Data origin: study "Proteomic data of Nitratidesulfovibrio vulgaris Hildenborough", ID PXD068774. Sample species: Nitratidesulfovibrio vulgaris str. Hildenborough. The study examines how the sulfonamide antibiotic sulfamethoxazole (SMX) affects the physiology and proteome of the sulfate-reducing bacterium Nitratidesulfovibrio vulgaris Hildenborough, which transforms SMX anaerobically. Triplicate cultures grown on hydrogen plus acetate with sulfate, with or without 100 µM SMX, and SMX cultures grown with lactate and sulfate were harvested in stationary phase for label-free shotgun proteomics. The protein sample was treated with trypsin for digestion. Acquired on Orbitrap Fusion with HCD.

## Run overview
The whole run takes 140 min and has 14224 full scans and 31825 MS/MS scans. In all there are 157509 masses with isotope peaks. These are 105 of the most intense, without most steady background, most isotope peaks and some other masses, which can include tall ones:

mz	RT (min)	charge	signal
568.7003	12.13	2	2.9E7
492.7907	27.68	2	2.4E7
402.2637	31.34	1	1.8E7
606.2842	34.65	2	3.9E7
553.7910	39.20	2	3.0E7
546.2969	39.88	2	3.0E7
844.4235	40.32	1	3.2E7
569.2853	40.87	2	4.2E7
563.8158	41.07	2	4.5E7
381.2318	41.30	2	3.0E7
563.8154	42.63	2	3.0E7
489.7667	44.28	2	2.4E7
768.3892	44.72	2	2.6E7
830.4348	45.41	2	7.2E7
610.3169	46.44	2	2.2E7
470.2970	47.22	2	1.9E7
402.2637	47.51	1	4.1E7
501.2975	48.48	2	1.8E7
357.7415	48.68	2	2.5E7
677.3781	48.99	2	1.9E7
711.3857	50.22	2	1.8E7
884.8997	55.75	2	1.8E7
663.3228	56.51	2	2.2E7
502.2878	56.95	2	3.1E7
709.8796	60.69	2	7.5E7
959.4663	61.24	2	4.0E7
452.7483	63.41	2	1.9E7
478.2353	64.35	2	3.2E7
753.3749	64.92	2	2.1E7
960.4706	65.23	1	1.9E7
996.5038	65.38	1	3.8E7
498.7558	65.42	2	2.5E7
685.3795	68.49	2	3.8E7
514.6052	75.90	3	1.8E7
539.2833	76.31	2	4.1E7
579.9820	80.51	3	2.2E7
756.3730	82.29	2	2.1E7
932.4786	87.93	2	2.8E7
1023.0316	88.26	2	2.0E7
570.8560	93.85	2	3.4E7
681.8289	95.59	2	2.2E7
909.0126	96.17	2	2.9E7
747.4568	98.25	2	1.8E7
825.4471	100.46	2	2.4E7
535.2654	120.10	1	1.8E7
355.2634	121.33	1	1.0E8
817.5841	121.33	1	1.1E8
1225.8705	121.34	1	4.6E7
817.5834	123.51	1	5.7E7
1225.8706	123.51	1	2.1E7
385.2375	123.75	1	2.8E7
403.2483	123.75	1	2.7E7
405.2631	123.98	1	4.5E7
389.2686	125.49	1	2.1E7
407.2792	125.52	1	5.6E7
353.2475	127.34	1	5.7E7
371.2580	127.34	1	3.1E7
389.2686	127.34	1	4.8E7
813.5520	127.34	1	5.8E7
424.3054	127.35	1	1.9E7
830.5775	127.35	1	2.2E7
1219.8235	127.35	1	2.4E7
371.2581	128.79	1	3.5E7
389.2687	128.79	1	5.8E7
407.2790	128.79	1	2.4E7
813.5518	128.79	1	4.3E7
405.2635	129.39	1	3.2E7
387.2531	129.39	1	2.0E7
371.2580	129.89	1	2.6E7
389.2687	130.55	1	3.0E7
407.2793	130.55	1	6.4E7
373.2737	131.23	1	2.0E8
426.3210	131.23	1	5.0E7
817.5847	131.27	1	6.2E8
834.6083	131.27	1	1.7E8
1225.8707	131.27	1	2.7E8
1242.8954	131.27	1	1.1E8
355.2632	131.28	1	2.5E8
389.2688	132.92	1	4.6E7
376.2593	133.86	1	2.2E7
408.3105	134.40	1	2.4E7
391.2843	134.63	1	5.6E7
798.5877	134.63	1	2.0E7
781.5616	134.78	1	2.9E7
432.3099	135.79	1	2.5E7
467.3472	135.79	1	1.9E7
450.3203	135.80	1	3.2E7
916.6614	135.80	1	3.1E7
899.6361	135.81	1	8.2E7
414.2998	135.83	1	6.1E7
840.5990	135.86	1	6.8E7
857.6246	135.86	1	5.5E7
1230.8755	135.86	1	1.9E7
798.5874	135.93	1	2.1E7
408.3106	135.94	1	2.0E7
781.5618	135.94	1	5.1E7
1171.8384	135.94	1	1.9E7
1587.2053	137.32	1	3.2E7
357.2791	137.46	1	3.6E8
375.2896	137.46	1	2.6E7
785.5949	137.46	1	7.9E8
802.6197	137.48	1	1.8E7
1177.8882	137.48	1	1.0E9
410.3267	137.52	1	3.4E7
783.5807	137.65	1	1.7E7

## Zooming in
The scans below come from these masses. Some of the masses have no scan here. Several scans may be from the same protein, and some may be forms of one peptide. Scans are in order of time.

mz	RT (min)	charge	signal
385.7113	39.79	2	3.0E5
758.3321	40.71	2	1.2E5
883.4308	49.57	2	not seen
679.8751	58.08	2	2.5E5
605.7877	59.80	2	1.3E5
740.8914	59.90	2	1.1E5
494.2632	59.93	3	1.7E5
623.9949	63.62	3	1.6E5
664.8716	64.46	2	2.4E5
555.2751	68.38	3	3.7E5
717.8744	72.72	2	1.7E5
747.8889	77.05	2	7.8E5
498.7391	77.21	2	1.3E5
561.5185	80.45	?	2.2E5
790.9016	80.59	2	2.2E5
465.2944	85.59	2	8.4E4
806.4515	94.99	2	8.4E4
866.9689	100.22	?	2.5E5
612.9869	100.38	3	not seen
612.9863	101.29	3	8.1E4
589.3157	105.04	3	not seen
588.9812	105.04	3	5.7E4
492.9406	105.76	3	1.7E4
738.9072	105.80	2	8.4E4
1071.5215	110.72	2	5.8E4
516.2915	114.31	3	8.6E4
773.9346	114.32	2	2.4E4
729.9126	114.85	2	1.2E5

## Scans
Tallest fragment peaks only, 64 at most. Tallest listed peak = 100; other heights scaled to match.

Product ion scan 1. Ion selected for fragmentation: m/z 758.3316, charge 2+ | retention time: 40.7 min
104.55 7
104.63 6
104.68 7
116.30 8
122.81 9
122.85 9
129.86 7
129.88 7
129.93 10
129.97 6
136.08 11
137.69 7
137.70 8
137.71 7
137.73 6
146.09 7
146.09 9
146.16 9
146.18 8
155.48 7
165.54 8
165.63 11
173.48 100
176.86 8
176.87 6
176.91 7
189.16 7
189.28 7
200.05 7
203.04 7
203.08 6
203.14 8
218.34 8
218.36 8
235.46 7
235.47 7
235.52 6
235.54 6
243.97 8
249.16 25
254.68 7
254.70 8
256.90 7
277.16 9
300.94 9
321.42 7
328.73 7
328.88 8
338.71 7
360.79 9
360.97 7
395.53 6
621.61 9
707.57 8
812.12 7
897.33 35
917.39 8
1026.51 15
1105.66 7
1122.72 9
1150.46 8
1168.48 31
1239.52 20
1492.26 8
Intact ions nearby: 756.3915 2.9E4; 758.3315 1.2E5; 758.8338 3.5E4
Best match: LYAGTLC(cam)EGDTC(cam)R
Certainty: highly likely, 90%
Close rivals: none found
Protein: Elongation factor G (fusA-2, Q72B39)
Marked peaks:
y7	897.33
y10	1168.48
a2	249.16
y11	1239.52
imm. Y	136.08
b2	277.16
y10-H2O	1150.46

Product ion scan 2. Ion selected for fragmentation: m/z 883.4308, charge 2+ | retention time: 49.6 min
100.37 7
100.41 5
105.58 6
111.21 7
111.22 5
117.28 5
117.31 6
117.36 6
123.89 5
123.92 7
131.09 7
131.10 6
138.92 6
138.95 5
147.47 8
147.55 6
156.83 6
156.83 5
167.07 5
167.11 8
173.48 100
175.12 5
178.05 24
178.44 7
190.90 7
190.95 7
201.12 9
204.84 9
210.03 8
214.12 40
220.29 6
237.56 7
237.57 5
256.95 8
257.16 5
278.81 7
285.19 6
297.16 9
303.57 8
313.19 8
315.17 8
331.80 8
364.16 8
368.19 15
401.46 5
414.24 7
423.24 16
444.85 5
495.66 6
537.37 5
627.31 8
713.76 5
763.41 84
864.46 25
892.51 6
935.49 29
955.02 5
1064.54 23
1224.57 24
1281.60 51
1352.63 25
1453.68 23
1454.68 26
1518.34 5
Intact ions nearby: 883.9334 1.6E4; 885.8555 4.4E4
Best match: GGVVTAGC(cam)EATPSGVTFR
Certainty: almost certain, 99%
Close rivals: none found
Protein: histidine kinase (DVU_0932, Q72DJ7)
Marked peaks:
y7	763.41
y12	1281.60
b3	214.12
y9	935.49
y14 isotope	1454.68
y8	864.46
y13	1352.63
y11	1224.57
y14	1453.68
y10	1064.54
y3	423.24
int(VT)	201.12
b4	313.19
b5	414.24
a4	285.19
y1	175.12

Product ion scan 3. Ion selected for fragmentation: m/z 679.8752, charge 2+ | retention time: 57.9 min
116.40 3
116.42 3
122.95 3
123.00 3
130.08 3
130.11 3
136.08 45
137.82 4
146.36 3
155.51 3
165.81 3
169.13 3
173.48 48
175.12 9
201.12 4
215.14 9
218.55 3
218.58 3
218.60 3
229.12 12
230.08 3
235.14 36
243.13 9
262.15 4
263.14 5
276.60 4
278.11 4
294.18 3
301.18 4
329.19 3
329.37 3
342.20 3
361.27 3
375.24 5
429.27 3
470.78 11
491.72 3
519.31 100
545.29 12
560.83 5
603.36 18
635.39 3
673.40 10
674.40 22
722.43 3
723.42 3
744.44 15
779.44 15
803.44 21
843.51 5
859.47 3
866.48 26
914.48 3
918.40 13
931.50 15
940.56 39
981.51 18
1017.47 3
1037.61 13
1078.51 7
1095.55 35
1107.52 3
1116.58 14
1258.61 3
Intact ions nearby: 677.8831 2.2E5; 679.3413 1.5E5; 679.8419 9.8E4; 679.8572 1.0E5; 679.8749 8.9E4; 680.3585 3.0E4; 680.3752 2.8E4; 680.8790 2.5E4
Best match: YGTPPVATAVGGLR
Certainty: highly likely, 90%
Close rivals: none found
Protein: Glycogen synthase (glgA, Q729V4)
Marked peaks:
y11 2+	519.31
imm. Y	136.08
y10	940.56
y8	744.44
y11	1037.61
y10 2+	470.78
y7	673.40
y1	175.12
y9	843.51
y12-H2O 2+	560.83
int(PPV)	294.18
Likely interfering peptide: VYNDSGSFLLSR, charge 2, m/z 679.34; its peaks: y2 262.15, b2 263.14, y3 375.24, y5 635.39, y6 722.43, y7 779.44, y8 866.48, y9 981.51, y10 1095.55, y11 1258.61

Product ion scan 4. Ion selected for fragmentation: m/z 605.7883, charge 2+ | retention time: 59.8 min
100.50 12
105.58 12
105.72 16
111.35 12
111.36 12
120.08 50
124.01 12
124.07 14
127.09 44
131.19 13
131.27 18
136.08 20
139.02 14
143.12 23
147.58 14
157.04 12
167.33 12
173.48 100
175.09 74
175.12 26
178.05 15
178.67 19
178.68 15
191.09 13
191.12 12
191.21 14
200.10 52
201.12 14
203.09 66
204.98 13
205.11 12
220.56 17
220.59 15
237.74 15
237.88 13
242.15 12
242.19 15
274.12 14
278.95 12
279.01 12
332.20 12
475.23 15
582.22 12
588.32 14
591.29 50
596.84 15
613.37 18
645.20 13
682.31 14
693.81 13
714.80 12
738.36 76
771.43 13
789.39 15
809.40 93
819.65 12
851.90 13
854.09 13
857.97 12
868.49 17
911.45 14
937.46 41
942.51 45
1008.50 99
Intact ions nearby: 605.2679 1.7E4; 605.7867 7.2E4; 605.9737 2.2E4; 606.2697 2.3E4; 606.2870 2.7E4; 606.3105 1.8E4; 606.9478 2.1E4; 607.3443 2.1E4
Best match: AMAQAFTWER
Certainty: almost certain, 99%
Close rivals: none found
Protein: Glycogen synthase (glgA, Q729V4)
Marked peaks:
y8	1008.50
y6	809.40
y5	738.36
a2	175.09
b2	203.09
imm. F	120.08
y4	591.29
y7	937.46
y1	175.12
b3	274.12

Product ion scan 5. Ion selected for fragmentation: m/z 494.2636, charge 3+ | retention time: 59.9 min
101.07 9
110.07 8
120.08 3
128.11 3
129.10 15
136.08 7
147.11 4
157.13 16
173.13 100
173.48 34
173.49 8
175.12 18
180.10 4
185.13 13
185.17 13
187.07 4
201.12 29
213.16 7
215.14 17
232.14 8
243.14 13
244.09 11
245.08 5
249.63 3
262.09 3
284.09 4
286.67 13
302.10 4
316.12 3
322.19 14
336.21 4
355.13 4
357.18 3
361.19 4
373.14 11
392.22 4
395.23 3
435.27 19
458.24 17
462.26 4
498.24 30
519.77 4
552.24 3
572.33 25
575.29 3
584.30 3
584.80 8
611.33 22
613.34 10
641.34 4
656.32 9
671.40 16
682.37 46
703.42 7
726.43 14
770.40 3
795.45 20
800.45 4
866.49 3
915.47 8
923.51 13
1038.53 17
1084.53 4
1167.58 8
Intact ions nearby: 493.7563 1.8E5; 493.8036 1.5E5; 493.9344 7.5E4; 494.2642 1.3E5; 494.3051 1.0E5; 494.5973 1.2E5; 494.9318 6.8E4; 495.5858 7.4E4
Best match: TVIEDGAIAIHEGR
Certainty: almost certain, 99%
Close rivals: none found
Protein: 5-methylthioadenosine/S-adenosylhomocysteine deaminase (mtaD, Q72B14)
Marked peaks:
a2	173.13
y6	682.37
y4	498.24
b2	201.12
y5	611.33
y7	795.45
int(IAIH)	435.27
y1	175.12
int(IE-CO)	215.14
y10	1038.53
int(AI-CO)	157.13
int(AIH)	322.19
int(AI)	185.13
int(IE)	243.14
int(VI-CO)	185.17
y9	923.51
int(DGA)	244.09
int(EDGA)	373.14
y11	1167.58
y2	232.14
imm. H	110.07
int(VI)	213.16
int(ED)	245.08
y9 2+	462.26
int(EG)	187.07
y3	361.19
y10 2+	519.77
int(EDG)	302.10
int(EDG-H2O)	284.09
int(DGAI)	357.18
y11 2+	584.30
y11-H2O 2+	575.29
y4 2+	249.63
y8	866.49

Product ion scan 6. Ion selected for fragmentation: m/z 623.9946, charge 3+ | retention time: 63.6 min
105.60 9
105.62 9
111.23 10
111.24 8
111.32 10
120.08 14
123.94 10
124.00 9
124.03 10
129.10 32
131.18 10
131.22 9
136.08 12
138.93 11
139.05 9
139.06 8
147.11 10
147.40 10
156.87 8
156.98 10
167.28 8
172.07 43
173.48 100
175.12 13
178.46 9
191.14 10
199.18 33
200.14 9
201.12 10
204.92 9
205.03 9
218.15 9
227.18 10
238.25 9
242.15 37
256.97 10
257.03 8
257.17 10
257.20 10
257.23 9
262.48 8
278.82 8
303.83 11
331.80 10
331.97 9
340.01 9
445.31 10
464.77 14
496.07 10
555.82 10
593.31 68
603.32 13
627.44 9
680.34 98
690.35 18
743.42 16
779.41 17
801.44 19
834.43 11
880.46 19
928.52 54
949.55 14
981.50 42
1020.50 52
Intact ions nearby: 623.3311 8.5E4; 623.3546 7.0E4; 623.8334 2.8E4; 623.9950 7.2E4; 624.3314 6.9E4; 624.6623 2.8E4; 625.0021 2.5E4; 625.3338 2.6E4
Best match: AGIAYADKVTTVSPSYAR
Certainty: highly likely, 90%
Close rivals: none found
Protein: Glycogen synthase (glgA, Q729V4)
Marked peaks:
y6	680.34
y5	593.31
y9	981.50
b3	242.15
y8	880.46
y7	779.41
y1	175.12
imm. Y	136.08

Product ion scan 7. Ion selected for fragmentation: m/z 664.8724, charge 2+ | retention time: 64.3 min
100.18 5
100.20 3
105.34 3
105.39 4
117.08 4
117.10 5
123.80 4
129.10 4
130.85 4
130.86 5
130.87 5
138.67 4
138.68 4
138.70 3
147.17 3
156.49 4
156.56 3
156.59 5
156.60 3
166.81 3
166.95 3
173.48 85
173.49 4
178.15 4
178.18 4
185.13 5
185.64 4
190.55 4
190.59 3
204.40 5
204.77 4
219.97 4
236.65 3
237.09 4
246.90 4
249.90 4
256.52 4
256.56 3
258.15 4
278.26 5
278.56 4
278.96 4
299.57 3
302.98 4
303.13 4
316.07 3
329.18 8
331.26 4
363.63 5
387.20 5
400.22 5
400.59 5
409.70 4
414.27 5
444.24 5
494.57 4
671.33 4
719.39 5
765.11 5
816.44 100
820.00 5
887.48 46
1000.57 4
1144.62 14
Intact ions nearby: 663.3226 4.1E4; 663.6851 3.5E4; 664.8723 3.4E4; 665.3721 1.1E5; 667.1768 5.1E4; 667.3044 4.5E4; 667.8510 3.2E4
Best match: LASGIAPATAMLGR
Certainty: highly likely, 90%
Close rivals: none found
Protein: 5-methylthioadenosine/S-adenosylhomocysteine deaminase (mtaD, Q72B14)
Marked peaks:
y8	816.44
y9	887.48
y12	1144.62
b4	329.18
y9 2+	444.24
y7	719.39
b2	185.13
int(SGI)	258.15
y10	1000.57

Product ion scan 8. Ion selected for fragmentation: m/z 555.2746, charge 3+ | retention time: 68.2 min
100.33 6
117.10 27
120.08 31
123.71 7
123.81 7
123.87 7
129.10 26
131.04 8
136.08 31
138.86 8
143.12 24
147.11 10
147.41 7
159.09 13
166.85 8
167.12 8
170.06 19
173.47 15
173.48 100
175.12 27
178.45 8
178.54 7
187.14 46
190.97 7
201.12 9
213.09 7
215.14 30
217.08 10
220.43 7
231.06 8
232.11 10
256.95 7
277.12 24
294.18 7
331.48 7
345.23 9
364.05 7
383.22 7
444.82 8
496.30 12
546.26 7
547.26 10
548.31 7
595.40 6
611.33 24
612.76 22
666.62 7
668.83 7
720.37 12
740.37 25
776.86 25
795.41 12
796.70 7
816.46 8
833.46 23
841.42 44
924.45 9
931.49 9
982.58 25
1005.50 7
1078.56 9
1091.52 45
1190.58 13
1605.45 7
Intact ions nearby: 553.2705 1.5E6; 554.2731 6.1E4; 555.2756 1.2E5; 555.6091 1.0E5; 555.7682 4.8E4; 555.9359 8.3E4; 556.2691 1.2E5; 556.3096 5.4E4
Best match: VC(cam)TIVSYTEDLAHR
Certainty: almost certain, 98%
Close rivals: none found
Protein: Glycogen synthase (glgA, Q729V4)
Marked peaks:
y9	1091.52
y7	841.42
imm. Y	136.08
y1	175.12
y6	740.37
y5	611.33
y10	1190.58
y4	496.30
a2	232.11
b8	924.45
y9 2+	546.26
y3	383.22

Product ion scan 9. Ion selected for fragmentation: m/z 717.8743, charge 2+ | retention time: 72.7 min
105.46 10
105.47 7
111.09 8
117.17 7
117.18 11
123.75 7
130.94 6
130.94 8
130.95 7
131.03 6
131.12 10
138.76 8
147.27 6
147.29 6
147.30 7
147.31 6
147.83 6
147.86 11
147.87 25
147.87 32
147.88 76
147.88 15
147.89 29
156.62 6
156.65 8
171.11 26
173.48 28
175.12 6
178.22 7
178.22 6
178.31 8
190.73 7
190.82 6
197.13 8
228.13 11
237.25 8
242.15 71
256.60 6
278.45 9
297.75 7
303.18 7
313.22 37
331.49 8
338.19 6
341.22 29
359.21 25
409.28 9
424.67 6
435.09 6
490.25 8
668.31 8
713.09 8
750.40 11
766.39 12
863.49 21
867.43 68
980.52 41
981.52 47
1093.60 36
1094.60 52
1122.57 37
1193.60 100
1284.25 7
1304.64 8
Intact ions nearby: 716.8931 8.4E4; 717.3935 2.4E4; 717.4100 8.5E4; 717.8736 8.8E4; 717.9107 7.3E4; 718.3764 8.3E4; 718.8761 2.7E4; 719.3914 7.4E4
Best match: IQAGSDIFLMPSR
Certainty: almost certain, 99%
Close rivals: none found
Protein: Glycogen synthase (glgA, Q729V4)
Marked peaks:
y11	1193.60
b2	242.15
y10	1122.57
y3	359.21
y7	863.49
y6	750.40
y12-NH3	1304.64
y4	490.25
y1	175.12
Likely interfering peptide: IGAVLLTVNTNYR, charge 2, m/z 717.41; its peaks: b2 171.11, y2 338.19, b4 341.22, y6 766.39, y7 867.43, y8 980.52, y9 1093.60

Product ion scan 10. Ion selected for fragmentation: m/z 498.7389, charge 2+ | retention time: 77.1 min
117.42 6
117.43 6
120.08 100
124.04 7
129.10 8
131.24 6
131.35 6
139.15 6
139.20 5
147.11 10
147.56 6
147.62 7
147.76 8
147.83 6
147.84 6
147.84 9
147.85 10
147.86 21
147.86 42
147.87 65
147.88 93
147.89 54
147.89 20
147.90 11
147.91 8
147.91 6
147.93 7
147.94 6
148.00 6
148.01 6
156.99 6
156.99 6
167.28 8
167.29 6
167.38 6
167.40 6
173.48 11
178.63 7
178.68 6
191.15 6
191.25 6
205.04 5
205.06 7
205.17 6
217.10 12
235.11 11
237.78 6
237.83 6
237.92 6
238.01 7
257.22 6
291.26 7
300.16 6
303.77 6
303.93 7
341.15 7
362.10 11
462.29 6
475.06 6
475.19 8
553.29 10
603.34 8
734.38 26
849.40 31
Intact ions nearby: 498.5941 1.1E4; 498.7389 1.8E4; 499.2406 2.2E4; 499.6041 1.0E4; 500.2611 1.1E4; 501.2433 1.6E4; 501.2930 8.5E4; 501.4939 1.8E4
Best match: FDMDDLLK
Certainty: more likely than not, 75%
Close rivals: none found
Protein: 5-methylthioadenosine/S-adenosylhomocysteine deaminase (mtaD, Q72B14), if the peptide is right
Marked peaks:
imm. F	120.08
y7	849.40
y6	734.38
int(DMD)	362.10
a2	235.11
y1	147.11
y5	603.34
int(MDDL)	475.19
y1-H2O	129.10

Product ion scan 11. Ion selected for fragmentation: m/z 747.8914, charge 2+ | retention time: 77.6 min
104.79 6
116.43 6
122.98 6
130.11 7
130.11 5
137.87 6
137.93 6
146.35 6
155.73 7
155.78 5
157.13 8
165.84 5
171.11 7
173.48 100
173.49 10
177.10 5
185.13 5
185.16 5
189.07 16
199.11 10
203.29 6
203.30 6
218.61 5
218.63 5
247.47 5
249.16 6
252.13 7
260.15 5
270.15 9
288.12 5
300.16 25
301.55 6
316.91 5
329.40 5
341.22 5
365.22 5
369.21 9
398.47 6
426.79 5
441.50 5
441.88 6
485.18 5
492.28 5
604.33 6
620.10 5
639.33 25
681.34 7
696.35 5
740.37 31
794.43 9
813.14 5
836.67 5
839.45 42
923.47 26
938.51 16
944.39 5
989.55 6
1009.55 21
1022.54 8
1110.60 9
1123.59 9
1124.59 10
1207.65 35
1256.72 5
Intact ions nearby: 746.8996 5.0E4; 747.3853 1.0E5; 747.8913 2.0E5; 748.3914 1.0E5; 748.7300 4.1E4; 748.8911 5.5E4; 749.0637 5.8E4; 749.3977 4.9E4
Best match: MGVPTAVVTPFYGR
Certainty: almost certain, 99%
Close rivals: none found
Protein: Glycogen synthase (glgA, Q729V4)
Marked peaks:
y7	839.45
y11	1207.65
y6	740.37
y5	639.33
y9	1009.55
y8	938.51
b2	189.07
y10	1110.60
int(VPTA)	369.21
int(PTA)	270.15
int(PTA-H2O)	252.13
y11 2+	604.33
a3	260.15
Likely interfering peptide: LADATVELQGMFAK, charge 2, m/z 747.39; its peaks: b2 185.13, b3 300.16, y3 365.22, y6 681.34, y7 794.43, y8 923.47, y9 1022.54, y10 1123.59

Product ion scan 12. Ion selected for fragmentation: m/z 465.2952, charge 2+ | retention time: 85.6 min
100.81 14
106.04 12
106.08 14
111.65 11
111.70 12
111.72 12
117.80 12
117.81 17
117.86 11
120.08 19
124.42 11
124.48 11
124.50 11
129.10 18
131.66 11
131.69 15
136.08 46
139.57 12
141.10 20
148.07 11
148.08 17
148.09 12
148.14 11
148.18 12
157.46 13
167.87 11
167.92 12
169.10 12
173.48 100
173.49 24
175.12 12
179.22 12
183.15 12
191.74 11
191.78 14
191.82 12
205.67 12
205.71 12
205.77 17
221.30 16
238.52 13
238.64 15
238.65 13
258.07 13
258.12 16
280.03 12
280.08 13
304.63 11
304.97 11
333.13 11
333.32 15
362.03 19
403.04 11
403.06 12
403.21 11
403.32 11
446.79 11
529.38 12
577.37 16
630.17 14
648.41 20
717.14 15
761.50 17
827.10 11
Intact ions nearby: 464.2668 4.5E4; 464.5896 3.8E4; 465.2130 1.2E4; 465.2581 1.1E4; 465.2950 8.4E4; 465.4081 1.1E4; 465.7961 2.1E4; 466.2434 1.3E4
Best match: APLAALVFK
Certainty: highly likely, 90%
Close rivals: none found
Protein: Elongation factor G (fusA-2, Q72B39)
Marked peaks:
y6	648.41
a2	141.10
imm. F	120.08
y1-H2O	129.10
y7	761.50
y5	577.37
b2	169.10

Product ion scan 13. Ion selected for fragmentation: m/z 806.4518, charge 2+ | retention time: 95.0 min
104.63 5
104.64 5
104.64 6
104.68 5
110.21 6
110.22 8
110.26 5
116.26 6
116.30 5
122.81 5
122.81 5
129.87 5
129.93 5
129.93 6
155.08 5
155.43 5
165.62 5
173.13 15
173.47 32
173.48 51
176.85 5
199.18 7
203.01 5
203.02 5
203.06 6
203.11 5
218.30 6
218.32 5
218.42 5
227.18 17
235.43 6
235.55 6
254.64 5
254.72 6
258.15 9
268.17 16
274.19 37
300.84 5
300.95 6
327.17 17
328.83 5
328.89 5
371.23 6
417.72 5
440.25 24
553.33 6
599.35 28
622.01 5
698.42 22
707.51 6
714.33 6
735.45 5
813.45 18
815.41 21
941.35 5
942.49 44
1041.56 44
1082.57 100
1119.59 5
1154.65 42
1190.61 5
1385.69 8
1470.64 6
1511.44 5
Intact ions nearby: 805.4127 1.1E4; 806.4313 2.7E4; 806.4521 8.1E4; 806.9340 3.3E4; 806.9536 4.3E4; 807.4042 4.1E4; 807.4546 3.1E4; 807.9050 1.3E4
Best match: SISGLLVEDVPLDVR
Certainty: almost certain, 98%
Close rivals: none found
Protein: histidine kinase (DVU_0932, Q72DJ7)
Marked peaks:
y8	942.49
y9	1041.56
y10	1154.65
y2	274.19
y5	599.35
b5-H2O	440.25
y6	698.42
y7	813.45
b4-H2O	327.17
a2	173.13
int(ISG)	258.15
b6-H2O	553.33
int(ISGL)	371.23

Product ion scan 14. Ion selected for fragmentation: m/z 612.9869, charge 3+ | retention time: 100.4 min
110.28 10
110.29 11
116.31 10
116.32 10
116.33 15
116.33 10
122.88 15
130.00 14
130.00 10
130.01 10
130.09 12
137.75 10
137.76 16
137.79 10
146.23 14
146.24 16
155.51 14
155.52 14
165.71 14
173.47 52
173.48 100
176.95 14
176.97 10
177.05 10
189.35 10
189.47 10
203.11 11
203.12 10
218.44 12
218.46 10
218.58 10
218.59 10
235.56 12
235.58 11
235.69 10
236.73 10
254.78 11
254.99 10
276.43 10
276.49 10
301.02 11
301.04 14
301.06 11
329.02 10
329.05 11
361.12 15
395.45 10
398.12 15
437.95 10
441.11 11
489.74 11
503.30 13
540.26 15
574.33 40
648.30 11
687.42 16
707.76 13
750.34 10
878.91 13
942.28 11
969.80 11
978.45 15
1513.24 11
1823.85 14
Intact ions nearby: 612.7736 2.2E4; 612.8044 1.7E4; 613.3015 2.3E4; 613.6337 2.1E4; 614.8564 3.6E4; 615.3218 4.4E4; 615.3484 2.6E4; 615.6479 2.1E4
Best match: SLAHPEDIDTALATINR
Certainty: highly likely, 90%
Close rivals: none found
Protein: histidine kinase (DVU_2616, Q728I7)
Marked peaks:
y5	574.33
y6	687.42
b9	978.45
b10 2+	540.26
y4	503.30
b9 2+	489.74
b7	750.34

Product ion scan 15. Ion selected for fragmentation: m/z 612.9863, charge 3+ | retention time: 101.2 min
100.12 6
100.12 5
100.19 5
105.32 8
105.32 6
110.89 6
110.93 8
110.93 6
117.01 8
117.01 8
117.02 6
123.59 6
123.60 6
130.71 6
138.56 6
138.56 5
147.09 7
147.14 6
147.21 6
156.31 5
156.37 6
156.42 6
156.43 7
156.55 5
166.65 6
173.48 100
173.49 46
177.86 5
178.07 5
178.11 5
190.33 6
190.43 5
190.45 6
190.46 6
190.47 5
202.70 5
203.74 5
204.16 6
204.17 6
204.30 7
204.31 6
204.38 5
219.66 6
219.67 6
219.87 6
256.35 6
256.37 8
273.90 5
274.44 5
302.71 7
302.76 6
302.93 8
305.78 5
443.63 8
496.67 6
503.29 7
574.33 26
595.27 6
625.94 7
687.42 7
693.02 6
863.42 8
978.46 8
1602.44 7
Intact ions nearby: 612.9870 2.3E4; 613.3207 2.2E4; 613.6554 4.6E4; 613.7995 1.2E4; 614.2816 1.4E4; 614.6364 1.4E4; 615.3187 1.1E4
The same precursor as scan 14. Shared peaks include that scan's b9, y4, y5 and y6.
Best match: SLAHPEDIDTALATINR
Certainty: highly likely, 90%
Close rivals: none found
Protein: histidine kinase (DVU_2616, Q728I7)
Marked peaks:
y5	574.33
b8	863.42
b9	978.46
y4	503.29
y6	687.42

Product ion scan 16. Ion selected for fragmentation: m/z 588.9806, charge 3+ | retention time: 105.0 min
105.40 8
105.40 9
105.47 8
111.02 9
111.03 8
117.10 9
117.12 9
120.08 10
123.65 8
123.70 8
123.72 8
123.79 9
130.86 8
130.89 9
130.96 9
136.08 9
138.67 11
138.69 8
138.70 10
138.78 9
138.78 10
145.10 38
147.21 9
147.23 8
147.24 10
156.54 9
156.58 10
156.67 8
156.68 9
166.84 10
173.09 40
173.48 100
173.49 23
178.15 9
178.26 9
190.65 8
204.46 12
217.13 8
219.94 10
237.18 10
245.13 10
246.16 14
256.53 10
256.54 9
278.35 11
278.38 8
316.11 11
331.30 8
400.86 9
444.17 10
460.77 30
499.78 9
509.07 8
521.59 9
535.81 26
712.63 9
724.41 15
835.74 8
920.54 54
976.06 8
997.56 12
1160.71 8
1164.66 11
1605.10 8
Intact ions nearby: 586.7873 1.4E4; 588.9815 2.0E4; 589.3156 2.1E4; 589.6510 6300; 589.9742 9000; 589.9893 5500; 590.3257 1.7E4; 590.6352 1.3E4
Best match: TALDEAPFPVLLHDAR
Certainty: highly likely, 90%
Close rivals: none found
Protein: histidine kinase (DVU_2616, Q728I7)
Marked peaks:
y8	920.54
b2	173.09
a2	145.10
y8 2+	460.77
y6	724.41
y2	246.16
y10	1164.66
int(DEA)	316.11
imm. F	120.08

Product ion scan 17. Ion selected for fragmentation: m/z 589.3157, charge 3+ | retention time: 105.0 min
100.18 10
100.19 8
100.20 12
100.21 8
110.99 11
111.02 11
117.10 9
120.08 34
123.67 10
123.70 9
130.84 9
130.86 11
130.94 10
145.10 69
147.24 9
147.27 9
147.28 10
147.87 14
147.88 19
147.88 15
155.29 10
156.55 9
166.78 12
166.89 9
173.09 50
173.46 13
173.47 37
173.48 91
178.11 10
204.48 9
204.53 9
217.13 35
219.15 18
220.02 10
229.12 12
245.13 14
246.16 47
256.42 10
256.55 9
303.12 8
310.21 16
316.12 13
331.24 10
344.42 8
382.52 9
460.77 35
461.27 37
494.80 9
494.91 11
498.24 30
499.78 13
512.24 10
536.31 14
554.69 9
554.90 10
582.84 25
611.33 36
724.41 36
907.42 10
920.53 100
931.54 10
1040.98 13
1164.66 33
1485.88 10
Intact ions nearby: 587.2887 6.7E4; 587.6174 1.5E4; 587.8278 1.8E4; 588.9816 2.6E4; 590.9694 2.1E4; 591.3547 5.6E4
Best match: TALDEAPFPVLLHDAR isolated at M+1
Certainty: highly likely, 90%
Close rivals: none found
Protein: histidine kinase (DVU_2616, Q728I7)
Marked peaks:
y8	920.53
a2	145.10
b2	173.09
y2	246.16
y8 2+ isotope	461.27
y6	724.41
y5	611.33
int(PF-CO)	217.13
y8 2+	460.77
imm. F	120.08
y10	1164.66
y4	498.24
y10 2+	582.84
int(PVL)	310.21
int(PF)	245.13
int(DEA)	316.12
int(LD)	229.12
b5-H2O	512.24

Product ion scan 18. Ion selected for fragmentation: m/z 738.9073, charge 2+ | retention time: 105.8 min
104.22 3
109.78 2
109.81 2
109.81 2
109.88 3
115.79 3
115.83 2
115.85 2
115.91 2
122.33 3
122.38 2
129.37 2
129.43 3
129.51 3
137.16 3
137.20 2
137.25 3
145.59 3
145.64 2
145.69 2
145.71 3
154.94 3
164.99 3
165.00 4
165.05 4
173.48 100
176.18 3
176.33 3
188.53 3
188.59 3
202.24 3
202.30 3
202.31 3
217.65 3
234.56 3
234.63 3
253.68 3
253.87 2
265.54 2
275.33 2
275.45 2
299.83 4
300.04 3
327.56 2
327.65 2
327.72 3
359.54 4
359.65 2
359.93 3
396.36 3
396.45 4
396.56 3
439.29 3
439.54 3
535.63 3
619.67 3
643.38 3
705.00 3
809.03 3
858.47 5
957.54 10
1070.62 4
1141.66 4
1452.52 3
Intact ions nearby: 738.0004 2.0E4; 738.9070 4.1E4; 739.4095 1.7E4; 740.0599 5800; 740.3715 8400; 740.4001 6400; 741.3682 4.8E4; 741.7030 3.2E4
Best match: YATALVEEILAQR
Certainty: highly likely, 90%
Close rivals: none found
Protein: histidine kinase (DVU_0932, Q72DJ7)
Marked peaks:
y8	957.54
y7	858.47
y9	1070.62
y10	1141.66

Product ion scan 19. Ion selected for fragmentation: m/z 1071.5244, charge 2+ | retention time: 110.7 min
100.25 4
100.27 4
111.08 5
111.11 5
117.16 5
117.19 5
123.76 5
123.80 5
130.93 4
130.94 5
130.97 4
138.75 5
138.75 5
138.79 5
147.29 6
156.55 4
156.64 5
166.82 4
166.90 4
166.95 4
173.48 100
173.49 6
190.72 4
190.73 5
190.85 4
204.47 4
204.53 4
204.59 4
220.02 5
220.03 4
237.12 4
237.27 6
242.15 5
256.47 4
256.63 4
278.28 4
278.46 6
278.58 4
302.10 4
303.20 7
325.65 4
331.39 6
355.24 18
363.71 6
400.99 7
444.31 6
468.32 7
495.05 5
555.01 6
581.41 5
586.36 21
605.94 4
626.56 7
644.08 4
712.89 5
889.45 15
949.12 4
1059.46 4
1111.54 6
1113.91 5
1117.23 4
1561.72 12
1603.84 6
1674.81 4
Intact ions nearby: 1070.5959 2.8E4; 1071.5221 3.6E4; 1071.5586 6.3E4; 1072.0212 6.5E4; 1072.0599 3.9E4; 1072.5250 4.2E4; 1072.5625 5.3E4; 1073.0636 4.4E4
Best match: DDALAFVDAINEVSTATYAR
Certainty: about even, 40%
Close rivals: none found
Protein: histidine kinase (DVU_2616, Q728I7), if the peptide is right
Marked peaks:
b15	1561.72
y10	1111.54
b3	302.10

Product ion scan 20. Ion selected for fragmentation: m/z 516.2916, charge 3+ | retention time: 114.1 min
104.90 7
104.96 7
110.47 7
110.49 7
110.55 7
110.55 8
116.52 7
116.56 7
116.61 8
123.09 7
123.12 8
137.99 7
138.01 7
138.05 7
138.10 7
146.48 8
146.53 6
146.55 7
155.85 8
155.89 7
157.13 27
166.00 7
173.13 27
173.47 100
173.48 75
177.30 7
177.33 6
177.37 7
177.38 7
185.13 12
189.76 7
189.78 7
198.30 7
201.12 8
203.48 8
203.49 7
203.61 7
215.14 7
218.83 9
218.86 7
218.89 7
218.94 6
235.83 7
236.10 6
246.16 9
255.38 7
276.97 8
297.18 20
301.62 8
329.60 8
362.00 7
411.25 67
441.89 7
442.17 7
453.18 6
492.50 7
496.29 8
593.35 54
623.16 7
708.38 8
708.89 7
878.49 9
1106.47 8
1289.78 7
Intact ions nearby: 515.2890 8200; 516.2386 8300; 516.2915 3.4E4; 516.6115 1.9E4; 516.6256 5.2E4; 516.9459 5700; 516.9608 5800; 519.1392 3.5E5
Best match: ALIEELGLDPHLAR
Certainty: highly likely, 90%
Close rivals: none found
Protein: Glycogen synthase (glgA, Q729V4)
Marked peaks:
y5	593.35
a2	157.13
y5 2+	297.18
b2	185.13
y8	878.49
y2	246.16
y6	708.38

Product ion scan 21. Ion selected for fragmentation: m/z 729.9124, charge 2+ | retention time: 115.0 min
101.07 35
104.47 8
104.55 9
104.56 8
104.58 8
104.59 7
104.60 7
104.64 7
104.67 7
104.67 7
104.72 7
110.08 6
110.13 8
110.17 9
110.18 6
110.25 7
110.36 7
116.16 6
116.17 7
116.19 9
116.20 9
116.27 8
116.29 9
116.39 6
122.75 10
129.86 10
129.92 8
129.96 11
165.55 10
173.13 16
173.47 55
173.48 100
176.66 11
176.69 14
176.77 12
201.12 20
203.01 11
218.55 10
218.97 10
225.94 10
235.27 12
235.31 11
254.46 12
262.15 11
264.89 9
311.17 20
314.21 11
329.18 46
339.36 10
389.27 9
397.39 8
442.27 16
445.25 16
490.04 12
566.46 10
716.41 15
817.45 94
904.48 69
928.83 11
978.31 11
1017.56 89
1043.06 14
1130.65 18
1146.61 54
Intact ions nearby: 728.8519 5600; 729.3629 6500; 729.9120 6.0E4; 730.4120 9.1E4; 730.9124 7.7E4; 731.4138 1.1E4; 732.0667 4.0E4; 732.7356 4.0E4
Best match: LSQLLSDVLDLSR
Certainty: almost certain, 99%
Close rivals: none found
Protein: histidine kinase (DVU_2616, Q728I7)
Marked peaks:
y7	817.45
y9	1017.56
y8	904.48
b3	329.18
imm. Q	101.07
b2	201.12
b3-H2O	311.17
y10	1130.65
b4	442.27
a2	173.13
int(LLS)	314.21
y2	262.15

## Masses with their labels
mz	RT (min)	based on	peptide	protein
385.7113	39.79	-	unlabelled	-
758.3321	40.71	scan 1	LYAGTLC(cam)EGDTC(cam)R	fusA-2
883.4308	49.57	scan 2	GGVVTAGC(cam)EATPSGVTFR	histidine kinase (Q72DJ7)
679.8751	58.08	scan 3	YGTPPVATAVGGLR	glgA
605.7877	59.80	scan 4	AMAQAFTWER	glgA
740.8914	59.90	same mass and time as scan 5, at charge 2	TVIEDGAIAIHEGR	mtaD
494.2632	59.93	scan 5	TVIEDGAIAIHEGR	mtaD
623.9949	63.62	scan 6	AGIAYADKVTTVSPSYAR	glgA
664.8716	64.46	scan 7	LASGIAPATAMLGR	mtaD
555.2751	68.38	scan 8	VC(cam)TIVSYTEDLAHR	glgA
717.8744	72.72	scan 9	IQAGSDIFLMPSR	glgA
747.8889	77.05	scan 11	MGVPTAVVTPFYGR	glgA
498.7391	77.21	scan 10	FDMDDLLK (uncertain)	mtaD, if the peptide is right
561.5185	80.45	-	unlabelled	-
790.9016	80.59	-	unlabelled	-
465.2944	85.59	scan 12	APLAALVFK	fusA-2
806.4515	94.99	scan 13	SISGLLVEDVPLDVR	histidine kinase (Q72DJ7)
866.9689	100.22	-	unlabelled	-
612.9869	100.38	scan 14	SLAHPEDIDTALATINR	histidine kinase (Q728I7)
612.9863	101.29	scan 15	SLAHPEDIDTALATINR	histidine kinase (Q728I7)
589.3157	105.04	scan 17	TALDEAPFPVLLHDAR isolated at M+1	histidine kinase (Q728I7)
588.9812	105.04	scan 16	TALDEAPFPVLLHDAR	histidine kinase (Q728I7)
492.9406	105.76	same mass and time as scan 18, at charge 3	YATALVEEILAQR	histidine kinase (Q72DJ7)
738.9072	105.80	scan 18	YATALVEEILAQR	histidine kinase (Q72DJ7)
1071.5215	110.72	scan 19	DDALAFVDAINEVSTATYAR (only a guess)	histidine kinase (Q728I7), if the peptide is right
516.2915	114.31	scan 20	ALIEELGLDPHLAR	glgA
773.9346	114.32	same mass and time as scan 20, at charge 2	ALIEELGLDPHLAR	glgA
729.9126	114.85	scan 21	LSQLLSDVLDLSR	histidine kinase (Q728I7)

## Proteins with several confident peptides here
- Scans 1 and 12: 2 peptides of Elongation factor G (fusA-2, Q72B39). These scans cover residues 311-319 and 333-345 of its 682 residues.
- Scans 2, 13 and 18: 3 peptides of histidine kinase (DVU_0932, Q72DJ7). These scans cover residues 183-197, 206-218 and 295-312 of its 391 residues.
- Scans 3, 4, 6, 8, 9, 11 and 20: 7 peptides of Glycogen synthase (glgA, Q729V4). These scans cover residues 35-48, 209-226, 286-299, 357-383, 397-410 and 459-468 of its 489 residues.
- Scans 5 and 7: 2 peptides of 5-methylthioadenosine/S-adenosylhomocysteine deaminase (mtaD, Q72B14). These scans cover residues 22-35 and 284-297 of its 442 residues. Scan 10 may belong here too.
- Scans 14, 15, 16, 17 and 21: 3 peptides of histidine kinase (DVU_2616, Q728I7). These scans cover residues 268-284, 484-499 and 659-671 of its 1000 residues. Scan 19 may belong here too.